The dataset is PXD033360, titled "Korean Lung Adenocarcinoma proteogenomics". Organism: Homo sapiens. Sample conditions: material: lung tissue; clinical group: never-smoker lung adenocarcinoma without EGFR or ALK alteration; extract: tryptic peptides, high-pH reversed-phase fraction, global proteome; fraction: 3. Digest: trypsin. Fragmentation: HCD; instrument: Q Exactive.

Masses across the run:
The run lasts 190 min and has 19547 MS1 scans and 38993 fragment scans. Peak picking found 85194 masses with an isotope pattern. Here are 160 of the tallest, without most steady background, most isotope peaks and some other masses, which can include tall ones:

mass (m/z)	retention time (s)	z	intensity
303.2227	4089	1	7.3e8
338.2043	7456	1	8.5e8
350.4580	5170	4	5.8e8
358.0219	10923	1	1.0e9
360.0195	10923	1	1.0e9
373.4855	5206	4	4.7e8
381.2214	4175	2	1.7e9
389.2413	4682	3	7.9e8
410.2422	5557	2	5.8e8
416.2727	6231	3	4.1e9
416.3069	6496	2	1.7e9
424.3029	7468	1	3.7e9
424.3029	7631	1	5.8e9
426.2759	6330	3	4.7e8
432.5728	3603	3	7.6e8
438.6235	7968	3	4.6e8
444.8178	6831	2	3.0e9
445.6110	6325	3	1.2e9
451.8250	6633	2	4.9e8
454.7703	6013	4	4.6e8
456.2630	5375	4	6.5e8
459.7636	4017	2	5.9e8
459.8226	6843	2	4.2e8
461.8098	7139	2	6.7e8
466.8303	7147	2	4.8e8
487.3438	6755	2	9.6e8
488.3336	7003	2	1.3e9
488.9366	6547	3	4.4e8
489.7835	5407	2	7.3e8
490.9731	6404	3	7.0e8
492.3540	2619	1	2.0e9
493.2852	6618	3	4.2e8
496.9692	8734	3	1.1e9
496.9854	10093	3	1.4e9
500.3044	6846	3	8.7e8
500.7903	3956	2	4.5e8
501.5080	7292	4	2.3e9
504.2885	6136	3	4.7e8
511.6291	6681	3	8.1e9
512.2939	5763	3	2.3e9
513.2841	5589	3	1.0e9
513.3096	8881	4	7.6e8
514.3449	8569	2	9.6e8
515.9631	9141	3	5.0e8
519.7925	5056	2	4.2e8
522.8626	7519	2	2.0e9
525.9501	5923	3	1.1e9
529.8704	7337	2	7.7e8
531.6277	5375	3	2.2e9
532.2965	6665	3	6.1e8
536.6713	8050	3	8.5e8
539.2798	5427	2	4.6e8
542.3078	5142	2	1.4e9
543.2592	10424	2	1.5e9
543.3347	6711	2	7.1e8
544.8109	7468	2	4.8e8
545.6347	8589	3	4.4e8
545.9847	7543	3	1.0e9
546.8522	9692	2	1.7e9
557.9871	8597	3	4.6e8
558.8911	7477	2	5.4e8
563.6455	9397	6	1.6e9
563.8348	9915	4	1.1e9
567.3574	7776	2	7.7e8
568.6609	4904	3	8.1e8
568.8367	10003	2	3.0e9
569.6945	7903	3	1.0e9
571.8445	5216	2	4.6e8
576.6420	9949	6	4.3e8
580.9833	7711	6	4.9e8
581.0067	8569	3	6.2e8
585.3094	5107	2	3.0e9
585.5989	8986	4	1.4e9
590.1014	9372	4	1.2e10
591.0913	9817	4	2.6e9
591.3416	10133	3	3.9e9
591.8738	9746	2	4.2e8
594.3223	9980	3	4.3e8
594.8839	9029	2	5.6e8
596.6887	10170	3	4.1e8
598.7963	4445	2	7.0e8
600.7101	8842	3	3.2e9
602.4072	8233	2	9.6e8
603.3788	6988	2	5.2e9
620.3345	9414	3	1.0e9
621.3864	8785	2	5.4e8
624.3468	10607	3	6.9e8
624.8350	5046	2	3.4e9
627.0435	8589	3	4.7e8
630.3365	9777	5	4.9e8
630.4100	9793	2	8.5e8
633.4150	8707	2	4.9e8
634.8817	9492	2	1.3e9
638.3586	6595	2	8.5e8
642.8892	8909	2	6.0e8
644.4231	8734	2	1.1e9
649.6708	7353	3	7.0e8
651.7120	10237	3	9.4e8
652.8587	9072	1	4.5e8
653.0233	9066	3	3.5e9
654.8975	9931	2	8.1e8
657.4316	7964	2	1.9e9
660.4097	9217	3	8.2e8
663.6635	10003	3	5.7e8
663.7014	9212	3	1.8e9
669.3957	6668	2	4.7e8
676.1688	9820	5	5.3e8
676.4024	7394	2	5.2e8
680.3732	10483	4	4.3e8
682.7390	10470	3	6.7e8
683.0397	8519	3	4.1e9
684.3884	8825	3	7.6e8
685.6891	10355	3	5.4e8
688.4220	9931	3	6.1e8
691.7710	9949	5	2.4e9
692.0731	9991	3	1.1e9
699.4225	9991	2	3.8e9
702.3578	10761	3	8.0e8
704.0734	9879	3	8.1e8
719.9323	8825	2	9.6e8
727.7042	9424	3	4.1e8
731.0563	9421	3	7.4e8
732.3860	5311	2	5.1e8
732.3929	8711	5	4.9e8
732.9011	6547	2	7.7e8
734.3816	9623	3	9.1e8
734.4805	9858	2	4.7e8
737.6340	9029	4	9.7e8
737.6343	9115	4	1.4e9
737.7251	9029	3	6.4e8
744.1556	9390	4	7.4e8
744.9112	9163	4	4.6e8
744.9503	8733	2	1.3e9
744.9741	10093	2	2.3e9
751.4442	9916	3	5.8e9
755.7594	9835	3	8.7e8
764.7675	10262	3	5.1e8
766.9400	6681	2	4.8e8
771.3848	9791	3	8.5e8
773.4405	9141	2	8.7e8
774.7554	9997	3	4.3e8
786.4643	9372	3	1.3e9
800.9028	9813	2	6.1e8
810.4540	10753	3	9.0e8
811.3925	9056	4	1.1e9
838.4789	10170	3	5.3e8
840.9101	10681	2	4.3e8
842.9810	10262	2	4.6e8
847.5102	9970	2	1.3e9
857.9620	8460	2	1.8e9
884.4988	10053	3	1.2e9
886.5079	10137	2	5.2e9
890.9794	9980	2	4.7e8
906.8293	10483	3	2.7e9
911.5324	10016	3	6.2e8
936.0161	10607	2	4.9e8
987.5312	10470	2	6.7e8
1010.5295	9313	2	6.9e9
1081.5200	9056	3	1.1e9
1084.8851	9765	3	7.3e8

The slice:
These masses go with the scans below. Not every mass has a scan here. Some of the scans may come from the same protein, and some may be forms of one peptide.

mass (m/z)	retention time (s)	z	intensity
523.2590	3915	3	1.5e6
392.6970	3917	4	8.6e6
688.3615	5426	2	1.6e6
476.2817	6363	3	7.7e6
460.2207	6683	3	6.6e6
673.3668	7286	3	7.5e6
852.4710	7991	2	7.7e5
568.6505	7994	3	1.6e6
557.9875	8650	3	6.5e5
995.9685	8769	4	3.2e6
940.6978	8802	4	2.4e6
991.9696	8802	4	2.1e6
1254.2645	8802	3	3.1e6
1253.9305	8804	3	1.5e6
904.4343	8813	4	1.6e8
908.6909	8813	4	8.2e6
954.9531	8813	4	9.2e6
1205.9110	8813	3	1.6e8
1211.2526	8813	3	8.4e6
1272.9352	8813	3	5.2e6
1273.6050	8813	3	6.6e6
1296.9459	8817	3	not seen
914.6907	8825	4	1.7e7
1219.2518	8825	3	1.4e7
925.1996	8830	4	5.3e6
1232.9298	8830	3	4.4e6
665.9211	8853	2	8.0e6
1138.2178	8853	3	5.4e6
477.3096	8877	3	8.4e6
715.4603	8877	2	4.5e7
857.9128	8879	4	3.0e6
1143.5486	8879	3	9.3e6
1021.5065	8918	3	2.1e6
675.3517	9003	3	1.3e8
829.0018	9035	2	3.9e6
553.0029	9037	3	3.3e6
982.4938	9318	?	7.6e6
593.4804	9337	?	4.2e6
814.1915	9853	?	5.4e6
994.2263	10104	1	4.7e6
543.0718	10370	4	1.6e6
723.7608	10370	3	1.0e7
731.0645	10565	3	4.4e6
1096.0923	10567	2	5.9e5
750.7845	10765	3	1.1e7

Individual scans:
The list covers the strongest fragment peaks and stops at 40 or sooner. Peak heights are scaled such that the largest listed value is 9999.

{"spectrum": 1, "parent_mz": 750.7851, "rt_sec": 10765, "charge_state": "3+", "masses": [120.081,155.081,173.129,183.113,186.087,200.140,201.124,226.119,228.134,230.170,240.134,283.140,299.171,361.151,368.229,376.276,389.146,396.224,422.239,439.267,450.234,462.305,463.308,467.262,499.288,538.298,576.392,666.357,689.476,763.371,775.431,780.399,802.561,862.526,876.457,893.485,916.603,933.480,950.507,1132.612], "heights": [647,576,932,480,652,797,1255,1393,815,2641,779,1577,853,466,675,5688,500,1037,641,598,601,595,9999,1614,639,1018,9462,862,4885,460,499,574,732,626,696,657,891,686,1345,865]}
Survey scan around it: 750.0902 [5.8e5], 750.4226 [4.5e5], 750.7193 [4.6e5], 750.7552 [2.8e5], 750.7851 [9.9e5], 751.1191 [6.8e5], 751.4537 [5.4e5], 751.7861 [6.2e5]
Rank 1: GPQLAAQNLGISLANLLLSK[TMT6plex]
How sure: 0.99
Fragment ions:
- b2, 155.081
- int(IS-CO), 173.129
- int(IS-H2O), 183.113
- int(AN), 186.087
- int(NL-CO), 200.140
- int(IS), 201.124
- int(PQ), 226.119
- int(NL), 228.134
- intact tag, 230.170
- b3, 283.140
- int(LAN), 299.171
- a4, 368.229
- y1, 376.276
- b4, 396.224
- a5, 439.267
- b5-NH3, 450.234
- y2, 463.308
- b5, 467.262
- b6, 538.298
- y3, 576.392
- b7, 666.357
- y4, 689.476
- b8-NH3, 763.371
- b8, 780.399
- y5, 802.561
- b9-NH3, 876.457
- b9, 893.485
- y6, 916.603
- b10-NH3, 933.480
- b10, 950.507
- b12-H2O, 1132.612

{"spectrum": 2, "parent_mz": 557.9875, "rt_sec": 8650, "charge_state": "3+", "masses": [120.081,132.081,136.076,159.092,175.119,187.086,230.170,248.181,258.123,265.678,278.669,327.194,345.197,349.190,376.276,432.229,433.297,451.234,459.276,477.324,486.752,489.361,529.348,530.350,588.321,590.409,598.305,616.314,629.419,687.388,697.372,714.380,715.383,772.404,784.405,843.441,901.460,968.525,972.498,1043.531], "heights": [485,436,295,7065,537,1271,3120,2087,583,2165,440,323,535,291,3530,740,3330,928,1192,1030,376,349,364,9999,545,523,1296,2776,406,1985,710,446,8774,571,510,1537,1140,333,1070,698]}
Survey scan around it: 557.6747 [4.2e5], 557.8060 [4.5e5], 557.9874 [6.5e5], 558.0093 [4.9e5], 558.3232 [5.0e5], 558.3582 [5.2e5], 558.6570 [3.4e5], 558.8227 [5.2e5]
Rank 1: [TMT6plex]-DSPSVWAAVPGK[TMT6plex]
How sure: 0.99
Fragment ions:
- immonium W, 159.092
- intact tag, 230.170
- int(WA), 258.123
- y3++, 265.678
- b1, 345.197
- y1, 376.276
- b2, 432.229
- y2, 433.297
- y3, 530.350
- a4, 588.321
- b4-H2O, 598.305
- b4, 616.314
- y4, 629.419
- a5, 687.388
- b5-H2O, 697.372
- b5, 715.383
- b6, 901.460
- b7, 972.498
- b8, 1043.531

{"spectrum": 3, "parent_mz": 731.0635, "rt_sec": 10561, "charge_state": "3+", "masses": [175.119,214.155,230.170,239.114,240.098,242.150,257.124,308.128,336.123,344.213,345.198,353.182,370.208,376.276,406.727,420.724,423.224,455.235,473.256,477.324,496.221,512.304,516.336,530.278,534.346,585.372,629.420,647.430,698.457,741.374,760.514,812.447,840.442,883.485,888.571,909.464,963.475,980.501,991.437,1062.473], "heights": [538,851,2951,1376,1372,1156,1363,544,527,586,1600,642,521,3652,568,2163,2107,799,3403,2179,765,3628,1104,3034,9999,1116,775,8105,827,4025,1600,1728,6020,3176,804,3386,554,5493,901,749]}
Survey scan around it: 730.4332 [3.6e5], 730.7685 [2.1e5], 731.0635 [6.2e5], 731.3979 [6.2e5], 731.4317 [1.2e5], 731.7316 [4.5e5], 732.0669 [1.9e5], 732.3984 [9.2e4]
Rank 1: [TMT6plex]-DQGPNVC[Trioxidation]ALQQILGTK[TMT6plex]
How sure: 0.90
Fragment ions:
- int(LQ-CO), 214.155
- intact tag, 230.170
- int(LQ), 242.150
- int(QQ), 257.124
- int(C[Trioxidation]AL), 336.123
- b1, 345.198
- int(LQQ), 370.208
- y1, 376.276
- b2, 473.256
- y2, 477.324
- y3-H2O, 516.336
- b3, 530.278
- y3, 534.346
- y4-H2O, 629.420
- y4, 647.430
- b5, 741.374
- y5, 760.514
- a6, 812.447
- b6, 840.442
- y6, 888.571
- b7, 991.437
- b8, 1062.473

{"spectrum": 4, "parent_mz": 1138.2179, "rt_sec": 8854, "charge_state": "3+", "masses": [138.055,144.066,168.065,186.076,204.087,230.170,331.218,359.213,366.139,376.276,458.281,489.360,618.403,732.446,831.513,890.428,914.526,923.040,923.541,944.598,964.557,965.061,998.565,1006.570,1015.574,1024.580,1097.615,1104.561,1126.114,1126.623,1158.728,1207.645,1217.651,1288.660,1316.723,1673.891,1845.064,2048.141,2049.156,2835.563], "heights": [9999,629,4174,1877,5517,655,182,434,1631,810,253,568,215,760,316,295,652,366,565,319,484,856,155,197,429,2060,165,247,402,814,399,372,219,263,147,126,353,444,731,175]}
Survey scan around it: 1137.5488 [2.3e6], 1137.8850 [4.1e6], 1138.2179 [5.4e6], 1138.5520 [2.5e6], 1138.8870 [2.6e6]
Rank 1: [TMT6plex]-EVN[Glycan:HexNAc3Hex5Fuc1]DTLLVNELK[TMT6plex] isolated at M+2
How sure: 0.90
Fragment ions:
- HexNAc fragment, 138.055
- HexNAc fragment, 144.066
- HexNAc-2H2O, 168.065
- HexNAc-H2O, 186.076
- HexNAc, 204.087
- intact tag, 230.170
- a1, 331.218
- b1, 359.213
- HexHexNAc, 366.139
- y1, 376.276
- b2, 458.281
- y2, 489.360
- y3, 618.403
- y4, 732.446
- y5, 831.513
- Y0++, 923.040
- Y0++ 13C, 923.541
- y6, 944.598
- Y1++, 1024.580
- Y1+Fuc++, 1097.615
- Y2++, 1126.114
- Y2++ 13C, 1126.623
- y8, 1158.728
- Y0, 1845.064
- Y1, 2048.141
- Y1 13C, 2049.156

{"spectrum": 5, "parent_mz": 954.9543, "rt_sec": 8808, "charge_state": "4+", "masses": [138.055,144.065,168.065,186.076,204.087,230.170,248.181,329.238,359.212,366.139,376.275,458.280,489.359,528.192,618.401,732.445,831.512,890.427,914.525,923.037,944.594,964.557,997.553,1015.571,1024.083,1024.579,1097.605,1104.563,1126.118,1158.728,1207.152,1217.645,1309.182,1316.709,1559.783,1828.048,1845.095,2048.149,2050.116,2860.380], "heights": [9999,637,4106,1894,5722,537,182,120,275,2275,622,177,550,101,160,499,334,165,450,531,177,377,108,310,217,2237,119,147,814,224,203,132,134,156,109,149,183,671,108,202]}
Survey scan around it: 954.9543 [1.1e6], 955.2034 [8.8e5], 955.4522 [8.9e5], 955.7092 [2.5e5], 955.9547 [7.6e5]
Rank 1: [TMT6plex]-EVN[Glycan:HexNAc5Hex5Fuc1]DTLLVNELK[TMT6plex]
How sure: 0.90
Fragment ions:
- HexNAc fragment, 138.055
- HexNAc fragment, 144.065
- HexNAc-2H2O, 168.065
- HexNAc-H2O, 186.076
- HexNAc, 204.087
- intact tag, 230.170
- b1, 359.212
- HexHexNAc, 366.139
- y1, 376.275
- b2, 458.280
- y2, 489.359
- Hex2HexNAc, 528.192
- y3, 618.401
- y4, 732.445
- y5, 831.512
- Y0++, 923.037
- y6, 944.594
- Y1++, 1024.579
- Y1+Fuc++, 1097.605
- Y2++, 1126.118
- y8, 1158.728
- Y3++, 1207.152
- Y1, 2048.149

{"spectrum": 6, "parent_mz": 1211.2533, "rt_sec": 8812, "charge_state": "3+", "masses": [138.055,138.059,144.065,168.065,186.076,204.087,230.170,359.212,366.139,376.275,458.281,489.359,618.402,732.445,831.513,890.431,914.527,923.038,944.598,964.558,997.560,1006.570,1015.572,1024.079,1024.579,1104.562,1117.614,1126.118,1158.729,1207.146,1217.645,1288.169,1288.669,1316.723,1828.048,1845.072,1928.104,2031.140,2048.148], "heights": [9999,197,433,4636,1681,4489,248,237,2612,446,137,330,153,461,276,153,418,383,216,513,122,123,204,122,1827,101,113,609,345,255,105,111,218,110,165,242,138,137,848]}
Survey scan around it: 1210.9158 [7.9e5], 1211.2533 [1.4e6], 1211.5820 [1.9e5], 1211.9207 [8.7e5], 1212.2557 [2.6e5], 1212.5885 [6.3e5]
Rank 1: [TMT6plex]-EVNDTLLVNELK[TMT6plex] carrying about 1785 Da of N-glycan of unsettled composition, taking the precursor as the M+2 isotope peak
How sure: 0.90
Fragment ions:
- HexNAc fragment, 138.055
- HexNAc fragment, 144.065
- HexNAc-2H2O, 168.065
- HexNAc-H2O, 186.076
- HexNAc, 204.087
- intact tag, 230.170
- b1, 359.212
- HexHexNAc, 366.139
- y1, 376.275
- b2, 458.281
- y2, 489.359
- y3, 618.402
- y4, 732.445
- y5, 831.513
- Y0++, 923.038
- y6, 944.598
- Y1++, 1024.579
- Y2++, 1126.118
- y8, 1158.729
- Y3++, 1207.146
- Y4++, 1288.169
- Y4++ 13C, 1288.669
- Y0, 1845.072
- Y1, 2048.148

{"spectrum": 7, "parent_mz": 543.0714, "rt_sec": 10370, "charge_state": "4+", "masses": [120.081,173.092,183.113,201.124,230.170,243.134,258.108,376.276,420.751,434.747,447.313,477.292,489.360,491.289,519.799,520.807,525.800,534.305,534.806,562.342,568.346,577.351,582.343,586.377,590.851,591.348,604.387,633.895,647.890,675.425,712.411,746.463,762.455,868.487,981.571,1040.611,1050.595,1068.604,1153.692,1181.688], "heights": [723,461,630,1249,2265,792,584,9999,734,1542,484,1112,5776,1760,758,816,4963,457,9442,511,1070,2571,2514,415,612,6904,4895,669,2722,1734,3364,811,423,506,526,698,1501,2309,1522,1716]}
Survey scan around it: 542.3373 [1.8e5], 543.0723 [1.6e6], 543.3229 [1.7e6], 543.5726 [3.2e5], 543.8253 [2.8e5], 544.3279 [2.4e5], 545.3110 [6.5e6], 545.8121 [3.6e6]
Rank 1: [TMT6plex]-RFSTFLSLLEAADLK[TMT6plex]
How sure: 0.99
Fragment ions:
- immonium F, 120.081
- int(LS-H2O), 183.113
- int(LS), 201.124
- intact tag, 230.170
- int(LE), 243.134
- int(AAD), 258.108
- y1, 376.276
- b5++, 434.747
- y2, 489.360
- b6++, 491.289
- b7-H2O++, 525.800
- b7++, 534.806
- b8-H2O++, 582.343
- y3-H2O, 586.377
- b8++, 591.348
- y3, 604.387
- b9++, 647.890
- y4, 675.425
- b10++, 712.411
- y5, 746.463
- b5, 868.487
- b6, 981.571
- a7, 1040.611
- b7-H2O, 1050.595
- b7, 1068.604
- a8, 1153.692
- b8, 1181.688

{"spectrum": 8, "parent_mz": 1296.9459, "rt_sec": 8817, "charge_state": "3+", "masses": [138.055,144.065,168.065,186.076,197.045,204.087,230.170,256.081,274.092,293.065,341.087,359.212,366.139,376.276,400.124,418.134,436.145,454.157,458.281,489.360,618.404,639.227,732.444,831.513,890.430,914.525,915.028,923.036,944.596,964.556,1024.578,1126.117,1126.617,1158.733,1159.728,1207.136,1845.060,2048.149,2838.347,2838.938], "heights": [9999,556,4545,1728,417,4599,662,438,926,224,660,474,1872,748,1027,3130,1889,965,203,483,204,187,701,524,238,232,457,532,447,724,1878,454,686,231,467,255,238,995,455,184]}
Rank 1: [TMT6plex]-EVN[Glycan:HexNAc4Hex4NeuAc2]DTLLVNELK[TMT6plex] isolated at M+1
How sure: 0.90
Fragment ions:
- HexNAc fragment, 138.055
- HexNAc fragment, 144.065
- HexNAc-2H2O, 168.065
- HexNAc-H2O, 186.076
- HexNAc, 204.087
- intact tag, 230.170
- NeuAc-H2O, 274.092
- b1, 359.212
- HexHexNAc, 366.139
- y1, 376.276
- b2, 458.281
- y2, 489.360
- y3, 618.404
- y4, 732.444
- y5, 831.513
- Y0++, 923.036
- y6, 944.596
- Y1++, 1024.578
- Y2++, 1126.117
- Y2++ 13C, 1126.617
- y8, 1158.733
- y8 13C, 1159.728
- Y3++, 1207.136
- Y0, 1845.060
- Y1, 2048.149

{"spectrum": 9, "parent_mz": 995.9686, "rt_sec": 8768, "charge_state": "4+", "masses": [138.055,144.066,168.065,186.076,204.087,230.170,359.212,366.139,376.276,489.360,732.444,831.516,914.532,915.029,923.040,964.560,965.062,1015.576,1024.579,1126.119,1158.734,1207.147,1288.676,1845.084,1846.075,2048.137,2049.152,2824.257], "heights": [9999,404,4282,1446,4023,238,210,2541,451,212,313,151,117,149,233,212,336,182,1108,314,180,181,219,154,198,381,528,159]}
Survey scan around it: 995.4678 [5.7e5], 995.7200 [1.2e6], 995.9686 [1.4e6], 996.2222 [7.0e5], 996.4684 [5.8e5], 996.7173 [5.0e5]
Rank 1: [TMT6plex]-EVNDTLLVNELK[TMT6plex] plus an N-glycan near 2134 Da; its composition is open, taking the precursor as the M+2 isotope peak
How sure: 0.90
Fragment ions:
- HexNAc fragment, 138.055
- HexNAc fragment, 144.066
- HexNAc-2H2O, 168.065
- HexNAc-H2O, 186.076
- HexNAc, 204.087
- intact tag, 230.170
- b1, 359.212
- HexHexNAc, 366.139
- y1, 376.276
- y2, 489.360
- y4, 732.444
- y5, 831.516
- Y0++, 923.040
- Y1++, 1024.579
- Y2++, 1126.119
- y8, 1158.734
- Y3++, 1207.147
- Y0, 1845.084
- Y0 13C, 1846.075
- Y1, 2048.137
- Y1 13C, 2049.152

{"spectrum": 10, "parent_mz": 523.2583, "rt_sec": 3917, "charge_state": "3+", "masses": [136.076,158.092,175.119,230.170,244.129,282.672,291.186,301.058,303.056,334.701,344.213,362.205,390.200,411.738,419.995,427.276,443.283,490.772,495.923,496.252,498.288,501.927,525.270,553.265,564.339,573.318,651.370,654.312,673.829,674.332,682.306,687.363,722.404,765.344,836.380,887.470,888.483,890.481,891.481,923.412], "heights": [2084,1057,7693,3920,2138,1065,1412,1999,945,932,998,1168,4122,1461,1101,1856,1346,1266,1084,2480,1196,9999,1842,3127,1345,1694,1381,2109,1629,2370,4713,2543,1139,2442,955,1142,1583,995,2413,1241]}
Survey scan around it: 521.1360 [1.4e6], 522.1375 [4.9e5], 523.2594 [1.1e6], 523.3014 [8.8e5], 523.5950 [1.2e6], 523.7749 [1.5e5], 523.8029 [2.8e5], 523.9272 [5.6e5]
Rank 1: [TMT6plex]-C[Carbamidomethyl]YEM[Oxidation]ASHLRR
How sure: 0.99
Fragment ions:
- immonium Y, 136.076
- y1-NH3, 158.092
- y1, 175.119
- intact tag, 230.170
- y4-NH3++, 282.672
- y4++, 291.186
- y5++, 334.701
- a1, 362.205
- b1, 390.200
- y3-NH3, 427.276
- parent-CH4SO+++, 501.927
- a2, 525.270
- b2, 553.265
- y4-NH3, 564.339
- y5-NH3, 651.370
- a3, 654.312
- b3, 682.306
- y6-NH3, 722.404
- b4-CH4SO, 765.344
- b5-CH4SO, 836.380
- b6-CH4SO, 923.412

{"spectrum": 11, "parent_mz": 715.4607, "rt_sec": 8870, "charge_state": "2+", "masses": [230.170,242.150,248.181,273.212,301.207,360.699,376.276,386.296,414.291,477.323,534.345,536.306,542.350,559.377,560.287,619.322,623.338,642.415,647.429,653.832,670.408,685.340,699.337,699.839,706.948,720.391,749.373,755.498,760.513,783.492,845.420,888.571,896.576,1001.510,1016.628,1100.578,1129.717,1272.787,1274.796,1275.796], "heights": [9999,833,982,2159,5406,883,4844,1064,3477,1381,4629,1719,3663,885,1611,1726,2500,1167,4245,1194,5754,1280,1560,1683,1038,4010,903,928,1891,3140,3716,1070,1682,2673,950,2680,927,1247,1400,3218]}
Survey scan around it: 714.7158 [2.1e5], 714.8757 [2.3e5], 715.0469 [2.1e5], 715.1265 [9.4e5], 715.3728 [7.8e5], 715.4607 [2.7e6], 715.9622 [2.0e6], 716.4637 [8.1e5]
Compared with scan 3, the neutral mass is about 761.26 Da lighter. Shared peaks include that scan's y1, y2, y3, y4, y5 and y6. Moved by the same mass: scan 3's b8 to 301.207 (b1 here).
Rank 1: [TMT6plex]-ALQQILGTK[TMT6plex]
How sure: 0.99
Fragment ions:
- intact tag, 230.170
- int(LQ), 242.150
- a1, 273.212
- b1, 301.207
- y1, 376.276
- a2, 386.296
- b2, 414.291
- y2, 477.323
- y3, 534.345
- b3, 542.350
- a4, 642.415
- y4, 647.429
- b4, 670.408
- parent-NH3++, 706.948
- a5, 755.498
- y5, 760.513
- b5, 783.492
- y6, 888.571
- b6, 896.576
- y7, 1016.628
- y8, 1129.717

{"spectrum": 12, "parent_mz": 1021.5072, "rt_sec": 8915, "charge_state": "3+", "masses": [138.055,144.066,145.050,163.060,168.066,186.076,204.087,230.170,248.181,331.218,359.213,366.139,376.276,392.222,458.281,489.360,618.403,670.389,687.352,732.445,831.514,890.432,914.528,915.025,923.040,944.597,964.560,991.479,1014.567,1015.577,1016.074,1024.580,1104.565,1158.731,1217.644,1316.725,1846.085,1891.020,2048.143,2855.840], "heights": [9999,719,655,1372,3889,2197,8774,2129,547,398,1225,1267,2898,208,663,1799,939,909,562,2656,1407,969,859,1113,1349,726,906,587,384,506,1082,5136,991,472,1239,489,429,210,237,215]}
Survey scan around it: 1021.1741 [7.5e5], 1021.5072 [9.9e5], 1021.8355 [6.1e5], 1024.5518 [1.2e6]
Rank 1: [TMT6plex]-EVN[Glycan:HexNAc2Hex5]DTLLVNELK[TMT6plex] isolated at M+1
How sure: 0.90
Fragment ions:
- HexNAc fragment, 138.055
- HexNAc fragment, 144.066
- HexNAc-2H2O, 168.066
- HexNAc-H2O, 186.076
- HexNAc, 204.087
- intact tag, 230.170
- a1, 331.218
- b1, 359.213
- HexHexNAc, 366.139
- y1, 376.276
- b2, 458.281
- y2, 489.360
- y3, 618.403
- b4, 687.352
- y4, 732.445
- y5, 831.514
- Y0++, 923.040
- y6, 944.597
- b7, 1014.567
- b7 13C, 1015.577
- Y1++, 1024.580
- y8, 1158.731
- Y1, 2048.143

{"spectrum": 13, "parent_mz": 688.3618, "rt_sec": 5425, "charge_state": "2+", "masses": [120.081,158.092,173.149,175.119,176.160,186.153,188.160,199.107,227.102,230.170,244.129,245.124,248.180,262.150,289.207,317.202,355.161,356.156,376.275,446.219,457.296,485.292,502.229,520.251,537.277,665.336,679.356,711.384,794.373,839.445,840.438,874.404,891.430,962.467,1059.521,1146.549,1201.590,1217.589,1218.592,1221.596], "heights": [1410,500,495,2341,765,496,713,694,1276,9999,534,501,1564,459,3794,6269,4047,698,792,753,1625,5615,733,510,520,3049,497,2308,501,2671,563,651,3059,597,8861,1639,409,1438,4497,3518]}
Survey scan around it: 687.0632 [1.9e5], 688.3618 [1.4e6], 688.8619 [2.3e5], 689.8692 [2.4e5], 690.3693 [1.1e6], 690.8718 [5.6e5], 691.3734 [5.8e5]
Rank 1: [TMT6plex]-SPAPEQFQSR
How sure: 0.99
Fragment ions:
- immonium F, 120.081
- y1-NH3, 158.092
- y1, 175.119
- int(PE-CO), 199.107
- int(PE), 227.102
- intact tag, 230.170
- y2-NH3, 245.124
- y2, 262.150
- a1, 289.207
- b1, 317.202
- int(PEQ), 355.161
- y7++, 446.219
- a3, 457.296
- b3, 485.292
- int(PEQF), 502.229
- y4-NH3, 520.251
- y4, 537.277
- y5, 665.336
- parent-H2O++, 679.356
- b5, 711.384
- y6, 794.373
- b6, 839.445
- y7-NH3, 874.404
- y7, 891.430
- y8, 962.467
- y9, 1059.521

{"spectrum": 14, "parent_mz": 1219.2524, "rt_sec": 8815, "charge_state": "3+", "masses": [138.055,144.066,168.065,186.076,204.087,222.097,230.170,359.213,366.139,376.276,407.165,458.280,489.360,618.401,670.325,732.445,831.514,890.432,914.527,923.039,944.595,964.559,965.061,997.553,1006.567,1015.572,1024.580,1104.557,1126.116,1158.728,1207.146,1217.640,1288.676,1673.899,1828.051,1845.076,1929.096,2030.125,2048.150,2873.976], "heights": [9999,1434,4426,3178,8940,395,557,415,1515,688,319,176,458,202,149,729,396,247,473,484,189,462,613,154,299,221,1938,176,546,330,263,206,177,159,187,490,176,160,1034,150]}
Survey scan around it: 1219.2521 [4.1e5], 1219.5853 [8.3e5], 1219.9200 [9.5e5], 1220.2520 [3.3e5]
Rank 1: [TMT6plex]-EVNDTLLVNELK[TMT6plex] plus an N-glycan near 1810 Da; its composition is open, taking the precursor as the M+1 isotope peak
How sure: 0.90
Fragment ions:
- HexNAc fragment, 138.055
- HexNAc fragment, 144.066
- HexNAc-2H2O, 168.065
- HexNAc-H2O, 186.076
- HexNAc, 204.087
- intact tag, 230.170
- b1, 359.213
- HexHexNAc, 366.139
- y1, 376.276
- b2, 458.280
- y2, 489.360
- y3, 618.401
- b4-NH3, 670.325
- y4, 732.445
- y5, 831.514
- Y0++, 923.039
- y6, 944.595
- Y1++, 1024.580
- Y2++, 1126.116
- y8, 1158.728
- Y3++, 1207.146
- Y0, 1845.076
- Y1, 2048.150

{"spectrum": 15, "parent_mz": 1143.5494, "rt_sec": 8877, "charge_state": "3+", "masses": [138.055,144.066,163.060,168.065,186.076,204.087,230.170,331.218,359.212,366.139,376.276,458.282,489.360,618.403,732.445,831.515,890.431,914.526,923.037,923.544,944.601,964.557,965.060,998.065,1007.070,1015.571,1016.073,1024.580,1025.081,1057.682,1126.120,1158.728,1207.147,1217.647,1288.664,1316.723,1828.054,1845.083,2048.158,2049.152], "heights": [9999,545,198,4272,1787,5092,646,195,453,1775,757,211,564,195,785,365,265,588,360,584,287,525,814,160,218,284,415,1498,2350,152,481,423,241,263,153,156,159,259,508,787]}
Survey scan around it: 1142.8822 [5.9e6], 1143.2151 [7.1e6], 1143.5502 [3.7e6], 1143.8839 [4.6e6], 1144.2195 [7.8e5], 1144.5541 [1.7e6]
Rank 1: [TMT6plex]-EVN[Glycan:HexNAc3Hex6]DTLLVNELK[TMT6plex] isolated at M+2
How sure: 0.90
Fragment ions:
- HexNAc fragment, 138.055
- HexNAc fragment, 144.066
- HexNAc-2H2O, 168.065
- HexNAc-H2O, 186.076
- HexNAc, 204.087
- intact tag, 230.170
- a1, 331.218
- b1, 359.212
- HexHexNAc, 366.139
- y1, 376.276
- b2, 458.282
- y2, 489.360
- y3, 618.403
- y4, 732.445
- y5, 831.515
- Y0++, 923.037
- Y0++ 13C, 923.544
- y6, 944.601
- Y1++, 1024.580
- Y1++ 13C, 1025.081
- y7, 1057.682
- Y2++, 1126.120
- y8, 1158.728
- Y3++, 1207.147
- Y0, 1845.083
- Y1, 2048.158
- Y1 13C, 2049.152

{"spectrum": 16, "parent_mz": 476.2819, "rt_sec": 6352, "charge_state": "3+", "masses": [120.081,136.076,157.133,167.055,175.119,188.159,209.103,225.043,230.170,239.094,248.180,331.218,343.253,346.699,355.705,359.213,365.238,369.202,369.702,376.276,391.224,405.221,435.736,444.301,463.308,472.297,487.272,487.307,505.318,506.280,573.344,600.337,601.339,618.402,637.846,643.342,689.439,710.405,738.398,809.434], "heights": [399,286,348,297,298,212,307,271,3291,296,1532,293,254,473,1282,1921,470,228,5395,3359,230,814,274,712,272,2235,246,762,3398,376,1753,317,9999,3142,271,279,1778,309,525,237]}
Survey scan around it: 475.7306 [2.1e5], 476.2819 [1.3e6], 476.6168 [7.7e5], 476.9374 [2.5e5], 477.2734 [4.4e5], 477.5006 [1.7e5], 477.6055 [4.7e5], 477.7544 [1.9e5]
Rank 1: [TMT6plex]-ELEHALEK[TMT6plex]
How sure: 0.99
Fragment ions:
- int(HA), 209.103
- intact tag, 230.170
- a1, 331.218
- b1, 359.213
- b4++, 369.702
- y1, 376.276
- b5++, 405.221
- a2, 444.301
- b2, 472.297
- y2-H2O, 487.307
- y2, 505.318
- a3, 573.344
- b3, 601.339
- y3, 618.402
- y4, 689.439
- a4, 710.405
- b4, 738.398
- b5, 809.434

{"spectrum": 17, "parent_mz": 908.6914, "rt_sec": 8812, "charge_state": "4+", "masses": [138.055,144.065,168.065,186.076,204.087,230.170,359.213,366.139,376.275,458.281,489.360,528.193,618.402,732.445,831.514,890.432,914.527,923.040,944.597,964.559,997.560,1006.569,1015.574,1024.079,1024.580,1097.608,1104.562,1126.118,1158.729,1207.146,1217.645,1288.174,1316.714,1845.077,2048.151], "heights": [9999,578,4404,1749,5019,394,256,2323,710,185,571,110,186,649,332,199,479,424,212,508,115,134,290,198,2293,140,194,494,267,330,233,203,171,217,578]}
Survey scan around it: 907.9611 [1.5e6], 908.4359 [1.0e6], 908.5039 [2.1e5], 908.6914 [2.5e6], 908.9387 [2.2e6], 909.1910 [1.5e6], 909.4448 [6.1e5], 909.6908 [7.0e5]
Rank 1: [TMT6plex]-EVNDTLLVNELK[TMT6plex] with an N-glycan of about 1785 Da, composition not settled, taking the precursor as the M+2 isotope peak
How sure: 0.90
Fragment ions:
- HexNAc fragment, 138.055
- HexNAc fragment, 144.065
- HexNAc-2H2O, 168.065
- HexNAc-H2O, 186.076
- HexNAc, 204.087
- intact tag, 230.170
- b1, 359.213
- HexHexNAc, 366.139
- y1, 376.275
- b2, 458.281
- y2, 489.360
- Hex2HexNAc, 528.193
- y3, 618.402
- y4, 732.445
- y5, 831.514
- Y0++, 923.040
- y6, 944.597
- Y1++, 1024.580
- Y2++, 1126.118
- y8, 1158.729
- Y3++, 1207.146
- Y4++, 1288.174
- Y0, 1845.077
- Y1, 2048.151

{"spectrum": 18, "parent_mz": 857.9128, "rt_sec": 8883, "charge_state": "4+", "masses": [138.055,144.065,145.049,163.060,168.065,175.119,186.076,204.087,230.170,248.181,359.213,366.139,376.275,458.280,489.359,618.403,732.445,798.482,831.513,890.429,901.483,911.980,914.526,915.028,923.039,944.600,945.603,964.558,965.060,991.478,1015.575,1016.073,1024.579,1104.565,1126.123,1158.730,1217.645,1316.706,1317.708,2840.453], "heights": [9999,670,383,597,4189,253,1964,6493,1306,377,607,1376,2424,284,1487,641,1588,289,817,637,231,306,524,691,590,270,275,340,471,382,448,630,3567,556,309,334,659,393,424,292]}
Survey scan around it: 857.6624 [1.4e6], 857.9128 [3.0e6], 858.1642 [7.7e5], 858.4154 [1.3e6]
Rank 1: [TMT6plex]-EVN[Glycan:HexNAc3Hex6]DTLLVNELK[TMT6plex] isolated at M+2
How sure: 0.90
Fragment ions:
- HexNAc fragment, 138.055
- HexNAc fragment, 144.065
- HexNAc-2H2O, 168.065
- HexNAc-H2O, 186.076
- HexNAc, 204.087
- intact tag, 230.170
- b1, 359.213
- HexHexNAc, 366.139
- y1, 376.275
- b2, 458.280
- y2, 489.359
- y3, 618.403
- y4, 732.445
- y5, 831.513
- b6, 901.483
- Y0++, 923.039
- y6, 944.600
- y6 13C, 945.603
- Y1++, 1024.579
- Y2++, 1126.123
- y8, 1158.730

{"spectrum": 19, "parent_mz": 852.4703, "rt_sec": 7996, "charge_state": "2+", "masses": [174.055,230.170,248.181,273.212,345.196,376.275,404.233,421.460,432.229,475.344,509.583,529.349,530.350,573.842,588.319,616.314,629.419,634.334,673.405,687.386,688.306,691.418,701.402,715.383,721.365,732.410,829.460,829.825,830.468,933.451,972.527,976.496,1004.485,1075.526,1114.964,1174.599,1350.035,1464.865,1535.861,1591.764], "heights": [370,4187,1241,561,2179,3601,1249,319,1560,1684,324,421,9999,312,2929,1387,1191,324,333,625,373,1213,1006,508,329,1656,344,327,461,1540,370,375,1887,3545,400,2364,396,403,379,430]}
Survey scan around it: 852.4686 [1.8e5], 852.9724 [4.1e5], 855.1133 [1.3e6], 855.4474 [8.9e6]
Compared with scan 2, this peptide measures about 31.99 Da heavier. The peaks in common include scan 2's b1, b2, b4, b5, y1, y3 and y4. Shifted by that mass: scan 2's b6 to 933.451, b7 to 1004.485, b8 to 1075.526.
Rank 1: [TMT6plex]-DSPSVW[Dioxidation]AAVPGK[TMT6plex]
How sure: 0.90
Fragment ions:
- intact tag, 230.170
- b1, 345.196
- y1, 376.275
- a2, 404.233
- b2, 432.229
- y3, 530.350
- a4, 588.319
- b4, 616.314
- y4, 629.419
- a5, 687.386
- b5, 715.383
- b6, 933.451
- y7-NH3, 972.527
- a7, 976.496
- b7, 1004.485
- b8, 1075.526
- b9, 1174.599

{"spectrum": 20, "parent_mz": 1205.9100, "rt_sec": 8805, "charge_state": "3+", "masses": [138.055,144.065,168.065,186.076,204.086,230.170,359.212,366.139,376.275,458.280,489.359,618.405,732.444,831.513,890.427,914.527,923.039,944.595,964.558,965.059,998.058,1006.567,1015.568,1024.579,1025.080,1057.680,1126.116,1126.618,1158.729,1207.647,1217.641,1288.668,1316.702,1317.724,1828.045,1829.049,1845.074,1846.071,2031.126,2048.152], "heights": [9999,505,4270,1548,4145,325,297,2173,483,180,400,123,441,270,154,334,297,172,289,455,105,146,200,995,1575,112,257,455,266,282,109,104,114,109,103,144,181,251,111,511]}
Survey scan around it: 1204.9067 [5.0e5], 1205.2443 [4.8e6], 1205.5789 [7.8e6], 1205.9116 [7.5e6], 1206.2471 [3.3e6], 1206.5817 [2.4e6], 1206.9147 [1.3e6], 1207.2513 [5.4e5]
Rank 1: [TMT6plex]-EVNDTLLVNELK[TMT6plex] with an N-glycan of about 1769 Da, composition not settled, taking the precursor as the M+2 isotope peak
How sure: 0.90
Fragment ions:
- HexNAc fragment, 138.055
- HexNAc fragment, 144.065
- HexNAc-2H2O, 168.065
- HexNAc-H2O, 186.076
- HexNAc, 204.086
- intact tag, 230.170
- b1, 359.212
- HexHexNAc, 366.139
- y1, 376.275
- b2, 458.280
- y2, 489.359
- y3, 618.405
- y4, 732.444
- y5, 831.513
- Y0++, 923.039
- y6, 944.595
- Y1++, 1024.579
- Y1++ 13C, 1025.080
- y7, 1057.680
- Y2++, 1126.116
- Y2++ 13C, 1126.618
- y8, 1158.729
- Y0, 1845.074
- Y0 13C, 1846.071
- Y1, 2048.152

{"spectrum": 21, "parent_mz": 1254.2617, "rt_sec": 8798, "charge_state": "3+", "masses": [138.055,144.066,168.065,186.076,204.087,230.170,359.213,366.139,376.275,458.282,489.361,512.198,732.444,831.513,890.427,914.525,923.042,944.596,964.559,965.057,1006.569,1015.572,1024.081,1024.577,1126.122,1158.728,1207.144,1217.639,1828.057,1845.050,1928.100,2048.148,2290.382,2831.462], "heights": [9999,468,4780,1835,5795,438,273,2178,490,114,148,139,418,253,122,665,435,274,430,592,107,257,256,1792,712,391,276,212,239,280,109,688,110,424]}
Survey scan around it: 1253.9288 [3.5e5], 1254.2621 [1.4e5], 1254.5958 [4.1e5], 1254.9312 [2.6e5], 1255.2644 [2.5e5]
Rank 1: [TMT6plex]-EVNDTLLVNELK[TMT6plex] with an N-glycan of about 1915 Da, composition not settled, taking the precursor as the M+1 isotope peak
How sure: 0.90
Fragment ions:
- HexNAc fragment, 138.055
- HexNAc fragment, 144.066
- HexNAc-2H2O, 168.065
- HexNAc-H2O, 186.076
- HexNAc, 204.087
- intact tag, 230.170
- b1, 359.213
- HexHexNAc, 366.139
- y1, 376.275
- b2, 458.282
- y2, 489.361
- HexHexNAcFuc, 512.198
- y4, 732.444
- y5, 831.513
- Y0++, 923.042
- y6, 944.596
- Y1++, 1024.577
- Y2++, 1126.122
- y8, 1158.728
- Y3++, 1207.144
- Y1, 2048.148

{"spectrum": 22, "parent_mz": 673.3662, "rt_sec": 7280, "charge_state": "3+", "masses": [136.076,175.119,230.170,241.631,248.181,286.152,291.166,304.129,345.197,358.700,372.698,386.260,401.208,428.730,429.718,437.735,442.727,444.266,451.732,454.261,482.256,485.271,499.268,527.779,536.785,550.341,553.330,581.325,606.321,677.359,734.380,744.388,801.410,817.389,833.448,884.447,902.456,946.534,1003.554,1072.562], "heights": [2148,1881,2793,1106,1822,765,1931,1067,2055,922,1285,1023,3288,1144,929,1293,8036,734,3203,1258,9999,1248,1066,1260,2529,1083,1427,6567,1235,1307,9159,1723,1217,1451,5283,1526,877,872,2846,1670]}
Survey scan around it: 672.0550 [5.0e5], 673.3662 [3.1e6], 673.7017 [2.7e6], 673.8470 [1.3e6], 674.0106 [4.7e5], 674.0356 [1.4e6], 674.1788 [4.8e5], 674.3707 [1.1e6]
Rank 1: [TMT6plex]-DHVYGTLGIVGATTTQR
How sure: 0.99
Fragment ions:
- immonium Y, 136.076
- y1, 175.119
- intact tag, 230.170
- b2++, 241.631
- y2-NH3, 286.152
- b3++, 291.166
- b1, 345.197
- b4++, 372.698
- b5++, 401.208
- b6-H2O++, 442.727
- b6++, 451.732
- a2, 454.261
- b2, 482.256
- b7-H2O++, 499.268
- b8-H2O++, 527.779
- b8++, 536.785
- a3, 553.330
- b3, 581.325
- y5, 606.321
- y6, 677.359
- y7, 734.380
- b4, 744.388
- b5, 801.410
- y8, 833.448
- b6-H2O, 884.447
- b6, 902.456
- y9, 946.534
- y10, 1003.554
- b8, 1072.562

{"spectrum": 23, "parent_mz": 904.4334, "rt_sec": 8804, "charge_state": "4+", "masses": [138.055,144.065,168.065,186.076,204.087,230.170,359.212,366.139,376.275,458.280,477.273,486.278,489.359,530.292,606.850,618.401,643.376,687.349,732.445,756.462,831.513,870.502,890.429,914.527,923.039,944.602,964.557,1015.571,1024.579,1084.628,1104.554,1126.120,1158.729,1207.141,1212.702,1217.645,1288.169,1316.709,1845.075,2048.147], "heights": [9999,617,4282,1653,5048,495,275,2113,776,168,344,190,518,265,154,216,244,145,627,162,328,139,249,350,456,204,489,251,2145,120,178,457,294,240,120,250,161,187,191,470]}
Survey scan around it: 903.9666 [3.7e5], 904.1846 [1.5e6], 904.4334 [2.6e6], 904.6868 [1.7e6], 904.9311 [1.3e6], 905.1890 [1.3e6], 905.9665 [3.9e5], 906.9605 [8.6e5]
Rank 1: [TMT6plex]-EVNDTLLVNELK[TMT6plex] carrying about 1769 Da of N-glycan of unsettled composition, taking the precursor as the M+1 isotope peak
How sure: 0.90
Fragment ions:
- HexNAc fragment, 138.055
- HexNAc fragment, 144.065
- HexNAc-2H2O, 168.065
- HexNAc-H2O, 186.076
- HexNAc, 204.087
- intact tag, 230.170
- b1, 359.212
- HexHexNAc, 366.139
- y1, 376.275
- b2, 458.280
- y2, 489.359
- y3, 618.401
- b4, 687.349
- y4, 732.445
- y5, 831.513
- Y0++, 923.039
- y6, 944.602
- Y1++, 1024.579
- Y2++, 1126.120
- y8, 1158.729
- Y3++, 1207.141
- Y4++, 1288.169
- Y0, 1845.075
- Y1, 2048.147

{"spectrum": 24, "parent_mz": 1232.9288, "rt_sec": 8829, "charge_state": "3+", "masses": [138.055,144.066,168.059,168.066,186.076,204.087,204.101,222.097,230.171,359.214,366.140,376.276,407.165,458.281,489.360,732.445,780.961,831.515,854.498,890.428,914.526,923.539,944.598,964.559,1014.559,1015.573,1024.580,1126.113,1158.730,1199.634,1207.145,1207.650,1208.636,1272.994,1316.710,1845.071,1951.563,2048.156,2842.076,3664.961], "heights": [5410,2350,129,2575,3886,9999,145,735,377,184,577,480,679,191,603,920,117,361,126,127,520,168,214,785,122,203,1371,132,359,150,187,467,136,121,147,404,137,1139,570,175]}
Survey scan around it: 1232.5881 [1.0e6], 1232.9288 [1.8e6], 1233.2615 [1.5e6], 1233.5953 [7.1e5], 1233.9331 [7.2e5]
Rank 1: [TMT6plex]-EVNDTLLVNELK[TMT6plex] with an N-glycan of about 1851 Da, composition not settled, taking the precursor as the M+1 isotope peak
How sure: 0.90
Fragment ions:
- HexNAc fragment, 138.055
- HexNAc fragment, 144.066
- HexNAc-2H2O, 168.066
- HexNAc-H2O, 186.076
- HexNAc, 204.087
- intact tag, 230.171
- b1, 359.214
- HexHexNAc, 366.140
- y1, 376.276
- b2, 458.281
- y2, 489.360
- y4, 732.445
- y5, 831.515
- y6, 944.598
- b7, 1014.559
- Y1++, 1024.580
- Y2++, 1126.113
- y8, 1158.730
- Y3++, 1207.145
- Y3++ 13C, 1207.650
- Y0, 1845.071
- Y1, 2048.156

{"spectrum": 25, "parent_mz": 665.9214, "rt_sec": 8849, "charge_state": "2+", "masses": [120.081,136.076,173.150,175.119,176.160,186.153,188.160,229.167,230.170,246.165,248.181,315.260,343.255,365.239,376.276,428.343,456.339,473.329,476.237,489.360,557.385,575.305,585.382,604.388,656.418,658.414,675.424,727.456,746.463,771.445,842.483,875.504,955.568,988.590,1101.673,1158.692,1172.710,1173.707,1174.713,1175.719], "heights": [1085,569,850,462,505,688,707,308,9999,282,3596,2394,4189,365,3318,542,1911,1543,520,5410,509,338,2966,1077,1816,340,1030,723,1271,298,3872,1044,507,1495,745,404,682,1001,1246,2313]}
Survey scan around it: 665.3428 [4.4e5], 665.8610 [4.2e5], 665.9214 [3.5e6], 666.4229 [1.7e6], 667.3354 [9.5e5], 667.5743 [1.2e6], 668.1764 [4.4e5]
Compared with scan 7, this peptide measures about 838.43 Da lighter. Shared peaks include that scan's y1, y2, y3, y4 and y5. Shifted by that mass: scan 7's b8 to 343.255 (b1 here).
Rank 1: [TMT6plex]-LLEAADLK[TMT6plex]
How sure: 0.99
Fragment ions:
- intact tag, 230.170
- a1, 315.260
- b1, 343.255
- y1, 376.276
- a2, 428.343
- b2, 456.339
- y2, 489.360
- a3, 557.385
- b3, 585.382
- y3, 604.388
- b4, 656.418
- y4, 675.424
- b5, 727.456
- y5, 746.463
- b6, 842.483
- y6, 875.504
- b7, 955.568
- y7, 988.590

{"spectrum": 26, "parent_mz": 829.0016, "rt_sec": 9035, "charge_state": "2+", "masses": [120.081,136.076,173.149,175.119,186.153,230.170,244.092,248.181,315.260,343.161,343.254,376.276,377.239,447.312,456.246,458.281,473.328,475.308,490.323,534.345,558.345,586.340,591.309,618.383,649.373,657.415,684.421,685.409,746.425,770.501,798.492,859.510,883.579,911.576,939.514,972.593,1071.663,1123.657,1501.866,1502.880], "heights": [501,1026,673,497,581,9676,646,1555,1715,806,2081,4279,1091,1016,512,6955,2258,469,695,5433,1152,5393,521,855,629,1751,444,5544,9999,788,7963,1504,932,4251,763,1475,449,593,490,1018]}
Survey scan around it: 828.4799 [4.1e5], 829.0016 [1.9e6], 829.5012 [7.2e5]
Rank 1: [TMT6plex]-IDQVLIPDSAK[TMT6plex]
How sure: 0.99
Fragment ions:
- intact tag, 230.170
- int(DQ), 244.092
- a1, 315.260
- int(DQV), 343.161
- b1, 343.254
- y1, 376.276
- y2, 447.312
- int(DQVL), 456.246
- b2, 458.281
- y3, 534.345
- a3, 558.345
- b3, 586.340
- y4, 649.373
- a4, 657.415
- b4, 685.409
- y5, 746.425
- a5, 770.501
- b5, 798.492
- y6, 859.510
- a6, 883.579
- b6, 911.576
- y7, 972.593
- y8, 1071.663
- b8, 1123.657

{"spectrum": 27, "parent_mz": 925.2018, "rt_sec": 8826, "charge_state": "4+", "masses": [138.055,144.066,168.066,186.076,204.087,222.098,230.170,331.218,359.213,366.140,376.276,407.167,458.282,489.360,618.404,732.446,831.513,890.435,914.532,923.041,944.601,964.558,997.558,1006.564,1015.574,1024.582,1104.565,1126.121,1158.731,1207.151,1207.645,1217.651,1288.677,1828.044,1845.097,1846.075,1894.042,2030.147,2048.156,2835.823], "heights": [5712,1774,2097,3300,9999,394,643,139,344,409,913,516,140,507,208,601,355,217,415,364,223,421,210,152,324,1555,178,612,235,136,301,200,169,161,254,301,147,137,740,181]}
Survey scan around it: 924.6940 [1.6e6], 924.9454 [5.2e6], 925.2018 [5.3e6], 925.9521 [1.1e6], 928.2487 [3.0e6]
Rank 1: [TMT6plex]-EVNDTLLVNELK[TMT6plex] with an N-glycan of about 1851 Da, composition not settled, taking the precursor as the M+2 isotope peak
How sure: 0.90
Fragment ions:
- HexNAc fragment, 138.055
- HexNAc fragment, 144.066
- HexNAc-2H2O, 168.066
- HexNAc-H2O, 186.076
- HexNAc, 204.087
- intact tag, 230.170
- a1, 331.218
- b1, 359.213
- HexHexNAc, 366.140
- y1, 376.276
- b2, 458.282
- y2, 489.360
- y3, 618.404
- y4, 732.446
- y5, 831.513
- Y0++, 923.041
- y6, 944.601
- Y1++, 1024.582
- Y2++, 1126.121
- y8, 1158.731
- Y3++, 1207.151
- Y3++ 13C, 1207.645
- Y1, 2048.156

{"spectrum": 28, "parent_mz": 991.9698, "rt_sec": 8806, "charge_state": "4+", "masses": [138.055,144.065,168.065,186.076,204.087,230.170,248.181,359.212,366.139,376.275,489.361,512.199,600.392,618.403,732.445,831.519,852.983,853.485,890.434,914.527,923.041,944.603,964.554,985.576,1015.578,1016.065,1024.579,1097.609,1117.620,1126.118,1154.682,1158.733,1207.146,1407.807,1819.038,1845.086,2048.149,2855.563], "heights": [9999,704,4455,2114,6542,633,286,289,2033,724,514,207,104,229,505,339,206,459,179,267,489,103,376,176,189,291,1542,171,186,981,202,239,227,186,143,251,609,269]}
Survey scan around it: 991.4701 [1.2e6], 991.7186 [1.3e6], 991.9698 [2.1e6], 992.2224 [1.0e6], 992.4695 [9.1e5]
Rank 1: [TMT6plex]-EVNDTLLVNELK[TMT6plex], glycosylated (about 2118 Da of glycan, composition uncertain), taking the precursor as the M+2 isotope peak
How sure: 0.90
Fragment ions:
- HexNAc fragment, 138.055
- HexNAc fragment, 144.065
- HexNAc-2H2O, 168.065
- HexNAc-H2O, 186.076
- HexNAc, 204.087
- intact tag, 230.170
- b1, 359.212
- HexHexNAc, 366.139
- y1, 376.275
- y2, 489.361
- HexHexNAcFuc, 512.199
- y3-H2O, 600.392
- y3, 618.403
- y4, 732.445
- y5, 831.519
- Y0++, 923.041
- y6, 944.603
- Y1++, 1024.579
- Y1+Fuc++, 1097.609
- Y2++, 1126.118
- y8, 1158.733
- Y3++, 1207.146
- Y0, 1845.086
- Y1, 2048.149

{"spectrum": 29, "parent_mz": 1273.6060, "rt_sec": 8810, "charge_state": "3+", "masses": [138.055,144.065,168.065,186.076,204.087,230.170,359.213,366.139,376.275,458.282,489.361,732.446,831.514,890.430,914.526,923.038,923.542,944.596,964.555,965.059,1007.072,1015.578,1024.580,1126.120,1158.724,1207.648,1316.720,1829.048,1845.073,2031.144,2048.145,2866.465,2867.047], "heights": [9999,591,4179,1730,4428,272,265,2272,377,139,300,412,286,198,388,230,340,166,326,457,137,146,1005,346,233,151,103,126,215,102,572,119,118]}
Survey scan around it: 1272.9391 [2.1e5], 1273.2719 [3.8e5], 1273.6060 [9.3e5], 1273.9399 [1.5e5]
Rank 1: [TMT6plex]-EVNDTLLVNELK[TMT6plex] plus an N-glycan near 1972 Da; its composition is open, taking the precursor as the M+2 isotope peak
How sure: 0.90
Fragment ions:
- HexNAc fragment, 138.055
- HexNAc fragment, 144.065
- HexNAc-2H2O, 168.065
- HexNAc-H2O, 186.076
- HexNAc, 204.087
- intact tag, 230.170
- b1, 359.213
- HexHexNAc, 366.139
- y1, 376.275
- b2, 458.282
- y2, 489.361
- y4, 732.446
- y5, 831.514
- Y0++, 923.038
- Y0++ 13C, 923.542
- y6, 944.596
- Y1++, 1024.580
- Y2++, 1126.120
- y8, 1158.724
- Y0, 1845.073
- Y1, 2048.145

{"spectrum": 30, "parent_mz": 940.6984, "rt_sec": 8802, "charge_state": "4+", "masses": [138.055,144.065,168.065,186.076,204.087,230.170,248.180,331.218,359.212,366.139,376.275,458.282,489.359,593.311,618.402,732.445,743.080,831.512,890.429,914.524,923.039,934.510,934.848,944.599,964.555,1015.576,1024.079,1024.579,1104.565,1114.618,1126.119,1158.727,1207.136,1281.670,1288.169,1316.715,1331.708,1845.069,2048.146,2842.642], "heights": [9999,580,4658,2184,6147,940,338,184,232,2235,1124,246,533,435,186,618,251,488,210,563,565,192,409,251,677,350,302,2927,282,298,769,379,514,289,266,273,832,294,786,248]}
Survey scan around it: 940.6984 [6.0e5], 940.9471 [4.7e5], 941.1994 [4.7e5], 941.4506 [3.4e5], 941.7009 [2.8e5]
Rank 1: [TMT6plex]-EVNDTLLVNELK[TMT6plex], glycosylated (about 1915 Da of glycan, composition uncertain)
How sure: 0.90
Fragment ions:
- HexNAc fragment, 138.055
- HexNAc fragment, 144.065
- HexNAc-2H2O, 168.065
- HexNAc-H2O, 186.076
- HexNAc, 204.087
- intact tag, 230.170
- a1, 331.218
- b1, 359.212
- HexHexNAc, 366.139
- y1, 376.275
- b2, 458.282
- y2, 489.359
- y3, 618.402
- y4, 732.445
- y5, 831.512
- Y0++, 923.039
- y6, 944.599
- Y1++, 1024.579
- Y2++, 1126.119
- y8, 1158.727
- Y3++, 1207.136
- Y4++, 1288.169
- Y0, 1845.069
- Y1, 2048.146

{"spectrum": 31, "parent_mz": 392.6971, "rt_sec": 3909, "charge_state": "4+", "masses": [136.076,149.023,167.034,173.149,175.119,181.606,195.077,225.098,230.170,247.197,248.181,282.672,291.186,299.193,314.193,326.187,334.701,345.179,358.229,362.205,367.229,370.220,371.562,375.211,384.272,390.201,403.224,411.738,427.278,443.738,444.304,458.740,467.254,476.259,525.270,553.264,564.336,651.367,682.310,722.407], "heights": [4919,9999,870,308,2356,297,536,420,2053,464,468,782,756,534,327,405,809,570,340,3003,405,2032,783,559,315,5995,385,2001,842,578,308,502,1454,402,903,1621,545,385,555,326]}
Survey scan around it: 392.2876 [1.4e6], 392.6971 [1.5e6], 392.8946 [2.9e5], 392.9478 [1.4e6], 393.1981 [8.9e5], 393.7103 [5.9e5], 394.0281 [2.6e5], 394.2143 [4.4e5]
Same neutral mass as scan 10, at another charge and at about the same time. Recurring here: scan 10's b1, b2, b3, y1, y4++ and y5++.
Rank 1: [TMT6plex]-C[Carbamidomethyl]YEM[Oxidation]ASHLRR
How sure: 0.99
Fragment ions:
- immonium Y, 136.076
- y1, 175.119
- int(SH), 225.098
- intact tag, 230.170
- y4-NH3++, 282.672
- y4++, 291.186
- y2-NH3, 314.193
- y5-NH3++, 326.187
- y5++, 334.701
- a1, 362.205
- y6++, 370.220
- b1, 390.201
- y7-CH4SO++, 411.738
- y3-NH3, 427.278
- y7++, 443.738
- y3, 444.304
- a2, 525.270
- b2, 553.264
- y4-NH3, 564.336
- y5-NH3, 651.367
- b3, 682.310
- y6-NH3, 722.407

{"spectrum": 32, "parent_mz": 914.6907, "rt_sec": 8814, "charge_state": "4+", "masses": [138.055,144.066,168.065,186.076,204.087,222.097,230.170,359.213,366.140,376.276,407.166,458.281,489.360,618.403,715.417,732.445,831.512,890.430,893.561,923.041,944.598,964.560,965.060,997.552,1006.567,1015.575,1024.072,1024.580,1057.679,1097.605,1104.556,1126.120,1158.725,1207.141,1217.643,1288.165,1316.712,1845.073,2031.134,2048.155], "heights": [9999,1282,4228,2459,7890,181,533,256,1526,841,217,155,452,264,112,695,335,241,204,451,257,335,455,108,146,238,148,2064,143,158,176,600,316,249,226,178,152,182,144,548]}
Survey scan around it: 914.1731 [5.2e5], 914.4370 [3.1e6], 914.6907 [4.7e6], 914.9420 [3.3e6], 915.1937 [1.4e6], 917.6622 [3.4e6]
Rank 1: [TMT6plex]-EVN[Glycan:HexNAc5Hex4Fuc1]DTLLVNELK[TMT6plex] isolated at M+1
How sure: 0.90
Fragment ions:
- HexNAc fragment, 138.055
- HexNAc fragment, 144.066
- HexNAc-2H2O, 168.065
- HexNAc-H2O, 186.076
- HexNAc, 204.087
- intact tag, 230.170
- b1, 359.213
- HexHexNAc, 366.140
- y1, 376.276
- b2, 458.281
- y2, 489.360
- y3, 618.403
- y4-NH3, 715.417
- y4, 732.445
- y5, 831.512
- Y0++, 923.041
- y6, 944.598
- Y1++, 1024.580
- y7, 1057.679
- Y1+Fuc++, 1097.605
- Y2++, 1126.120
- y8, 1158.725
- Y3++, 1207.141
- Y4++, 1288.165
- Y0, 1845.073
- Y1, 2048.155

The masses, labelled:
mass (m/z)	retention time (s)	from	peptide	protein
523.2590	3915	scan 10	[TMT6plex]-C[Carbamidomethyl]YEM[Oxidation]ASHLRR	PFN1
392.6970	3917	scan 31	[TMT6plex]-C[Carbamidomethyl]YEM[Oxidation]ASHLRR	PFN1
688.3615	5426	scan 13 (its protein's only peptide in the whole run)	[TMT6plex]-SPAPEQFQSR	SH3BP4 (rests on one peptide)
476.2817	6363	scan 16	[TMT6plex]-ELEHALEK[TMT6plex]	HMBS
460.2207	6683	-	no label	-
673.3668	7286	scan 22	[TMT6plex]-DHVYGTLGIVGATTTQR	POSTN
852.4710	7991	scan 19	[TMT6plex]-DSPSVW[Dioxidation]AAVPGK[TMT6plex]	PFN1
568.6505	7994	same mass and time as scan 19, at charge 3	[TMT6plex]-DSPSVW[Dioxidation]AAVPGK[TMT6plex]	PFN1
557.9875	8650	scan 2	[TMT6plex]-DSPSVWAAVPGK[TMT6plex]	PFN1
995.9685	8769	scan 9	[TMT6plex]-EVNDTLLVNELK[TMT6plex] with an N-glycan of about 2134 Da, composition not settled, taking the precursor as the M+2 isotope peak	POSTN
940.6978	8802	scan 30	[TMT6plex]-EVNDTLLVNELK[TMT6plex], glycosylated (about 1915 Da of glycan, composition uncertain)	POSTN
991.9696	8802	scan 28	[TMT6plex]-EVNDTLLVNELK[TMT6plex], glycosylated (about 2118 Da of glycan, composition uncertain), taking the precursor as the M+2 isotope peak	POSTN
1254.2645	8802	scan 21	[TMT6plex]-EVNDTLLVNELK[TMT6plex] with an N-glycan of about 1915 Da, composition not settled, taking the precursor as the M+1 isotope peak	POSTN
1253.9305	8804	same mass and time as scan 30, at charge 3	[TMT6plex]-EVNDTLLVNELK[TMT6plex] plus an N-glycan near 1915 Da; its composition is open	POSTN
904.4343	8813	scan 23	[TMT6plex]-EVNDTLLVNELK[TMT6plex] plus an N-glycan near 1769 Da; its composition is open, taking the precursor as the M+1 isotope peak	POSTN
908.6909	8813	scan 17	[TMT6plex]-EVNDTLLVNELK[TMT6plex] carrying about 1785 Da of N-glycan of unsettled composition, taking the precursor as the M+2 isotope peak	POSTN
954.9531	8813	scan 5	[TMT6plex]-EVN[Glycan:HexNAc5Hex5Fuc1]DTLLVNELK[TMT6plex]	POSTN
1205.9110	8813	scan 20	[TMT6plex]-EVNDTLLVNELK[TMT6plex] carrying about 1769 Da of N-glycan of unsettled composition, taking the precursor as the M+2 isotope peak	POSTN
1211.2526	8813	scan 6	[TMT6plex]-EVNDTLLVNELK[TMT6plex] carrying about 1785 Da of N-glycan of unsettled composition, taking the precursor as the M+2 isotope peak	POSTN
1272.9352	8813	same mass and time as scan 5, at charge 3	[TMT6plex]-EVN[Glycan:HexNAc5Hex5Fuc1]DTLLVNELK[TMT6plex]	POSTN
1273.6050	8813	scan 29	[TMT6plex]-EVNDTLLVNELK[TMT6plex], glycosylated (about 1972 Da of glycan, composition uncertain), taking the precursor as the M+2 isotope peak	POSTN
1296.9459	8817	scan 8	[TMT6plex]-EVN[Glycan:HexNAc4Hex4NeuAc2]DTLLVNELK[TMT6plex] isolated at M+1	POSTN
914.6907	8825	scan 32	[TMT6plex]-EVN[Glycan:HexNAc5Hex4Fuc1]DTLLVNELK[TMT6plex] isolated at M+1	POSTN
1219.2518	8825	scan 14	[TMT6plex]-EVNDTLLVNELK[TMT6plex], glycosylated (about 1810 Da of glycan, composition uncertain), taking the precursor as the M+1 isotope peak	POSTN
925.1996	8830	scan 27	[TMT6plex]-EVNDTLLVNELK[TMT6plex] with an N-glycan of about 1851 Da, composition not settled, taking the precursor as the M+2 isotope peak	POSTN
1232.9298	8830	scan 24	[TMT6plex]-EVNDTLLVNELK[TMT6plex], glycosylated (about 1851 Da of glycan, composition uncertain), taking the precursor as the M+1 isotope peak	POSTN
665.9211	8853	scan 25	[TMT6plex]-LLEAADLK[TMT6plex]	POSTN
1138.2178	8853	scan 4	[TMT6plex]-EVN[Glycan:HexNAc3Hex5Fuc1]DTLLVNELK[TMT6plex] isolated at M+2	POSTN
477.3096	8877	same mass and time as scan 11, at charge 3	[TMT6plex]-ALQQILGTK[TMT6plex]	POSTN
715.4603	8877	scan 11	[TMT6plex]-ALQQILGTK[TMT6plex]	POSTN
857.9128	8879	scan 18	[TMT6plex]-EVN[Glycan:HexNAc3Hex6]DTLLVNELK[TMT6plex] isolated at M+2	POSTN
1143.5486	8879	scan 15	[TMT6plex]-EVN[Glycan:HexNAc3Hex6]DTLLVNELK[TMT6plex] isolated at M+2	POSTN
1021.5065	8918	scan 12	[TMT6plex]-EVN[Glycan:HexNAc2Hex5]DTLLVNELK[TMT6plex] isolated at M+1	POSTN
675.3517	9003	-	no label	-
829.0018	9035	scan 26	[TMT6plex]-IDQVLIPDSAK[TMT6plex]	POSTN
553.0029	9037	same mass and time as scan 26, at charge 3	[TMT6plex]-IDQVLIPDSAK[TMT6plex]	POSTN
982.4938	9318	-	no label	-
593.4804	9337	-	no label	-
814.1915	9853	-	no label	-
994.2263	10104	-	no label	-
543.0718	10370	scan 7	[TMT6plex]-RFSTFLSLLEAADLK[TMT6plex]	POSTN
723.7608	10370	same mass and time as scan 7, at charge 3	[TMT6plex]-RFSTFLSLLEAADLK[TMT6plex]	POSTN
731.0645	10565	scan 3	[TMT6plex]-DQGPNVC[Trioxidation]ALQQILGTK[TMT6plex]	POSTN
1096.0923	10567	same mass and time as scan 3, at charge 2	[TMT6plex]-DQGPNVC[Trioxidation]ALQQILGTK[TMT6plex]	POSTN
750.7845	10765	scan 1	GPQLAAQNLGISLANLLLSK[TMT6plex]	HMBS

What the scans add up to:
- Scans 1 and 16: 2 peptides of Porphobilinogen deaminase (HMBS, P08397). These scans cover residues 80-87 and 326-345 of its 361 residues.
- Scans 2, 10, 19 and 31: 2 peptides of Profilin-1 (PFN1, P07737). These scans cover residues 27-38 and 128-137 of its 140 residues.
- Scans 3, 4, 5, 6, 7, 8, 9, 11, 12, 14, 15, 17, 18, 20, 21, 22, 23, 24, 25, 26, 27, 28, 29, 30 and 32: 7 peptides of Periostin (POSTN, Q15063). These scans cover residues 38-53, 99-115, 361-371, 508-522 and 597-608 of its 836 residues.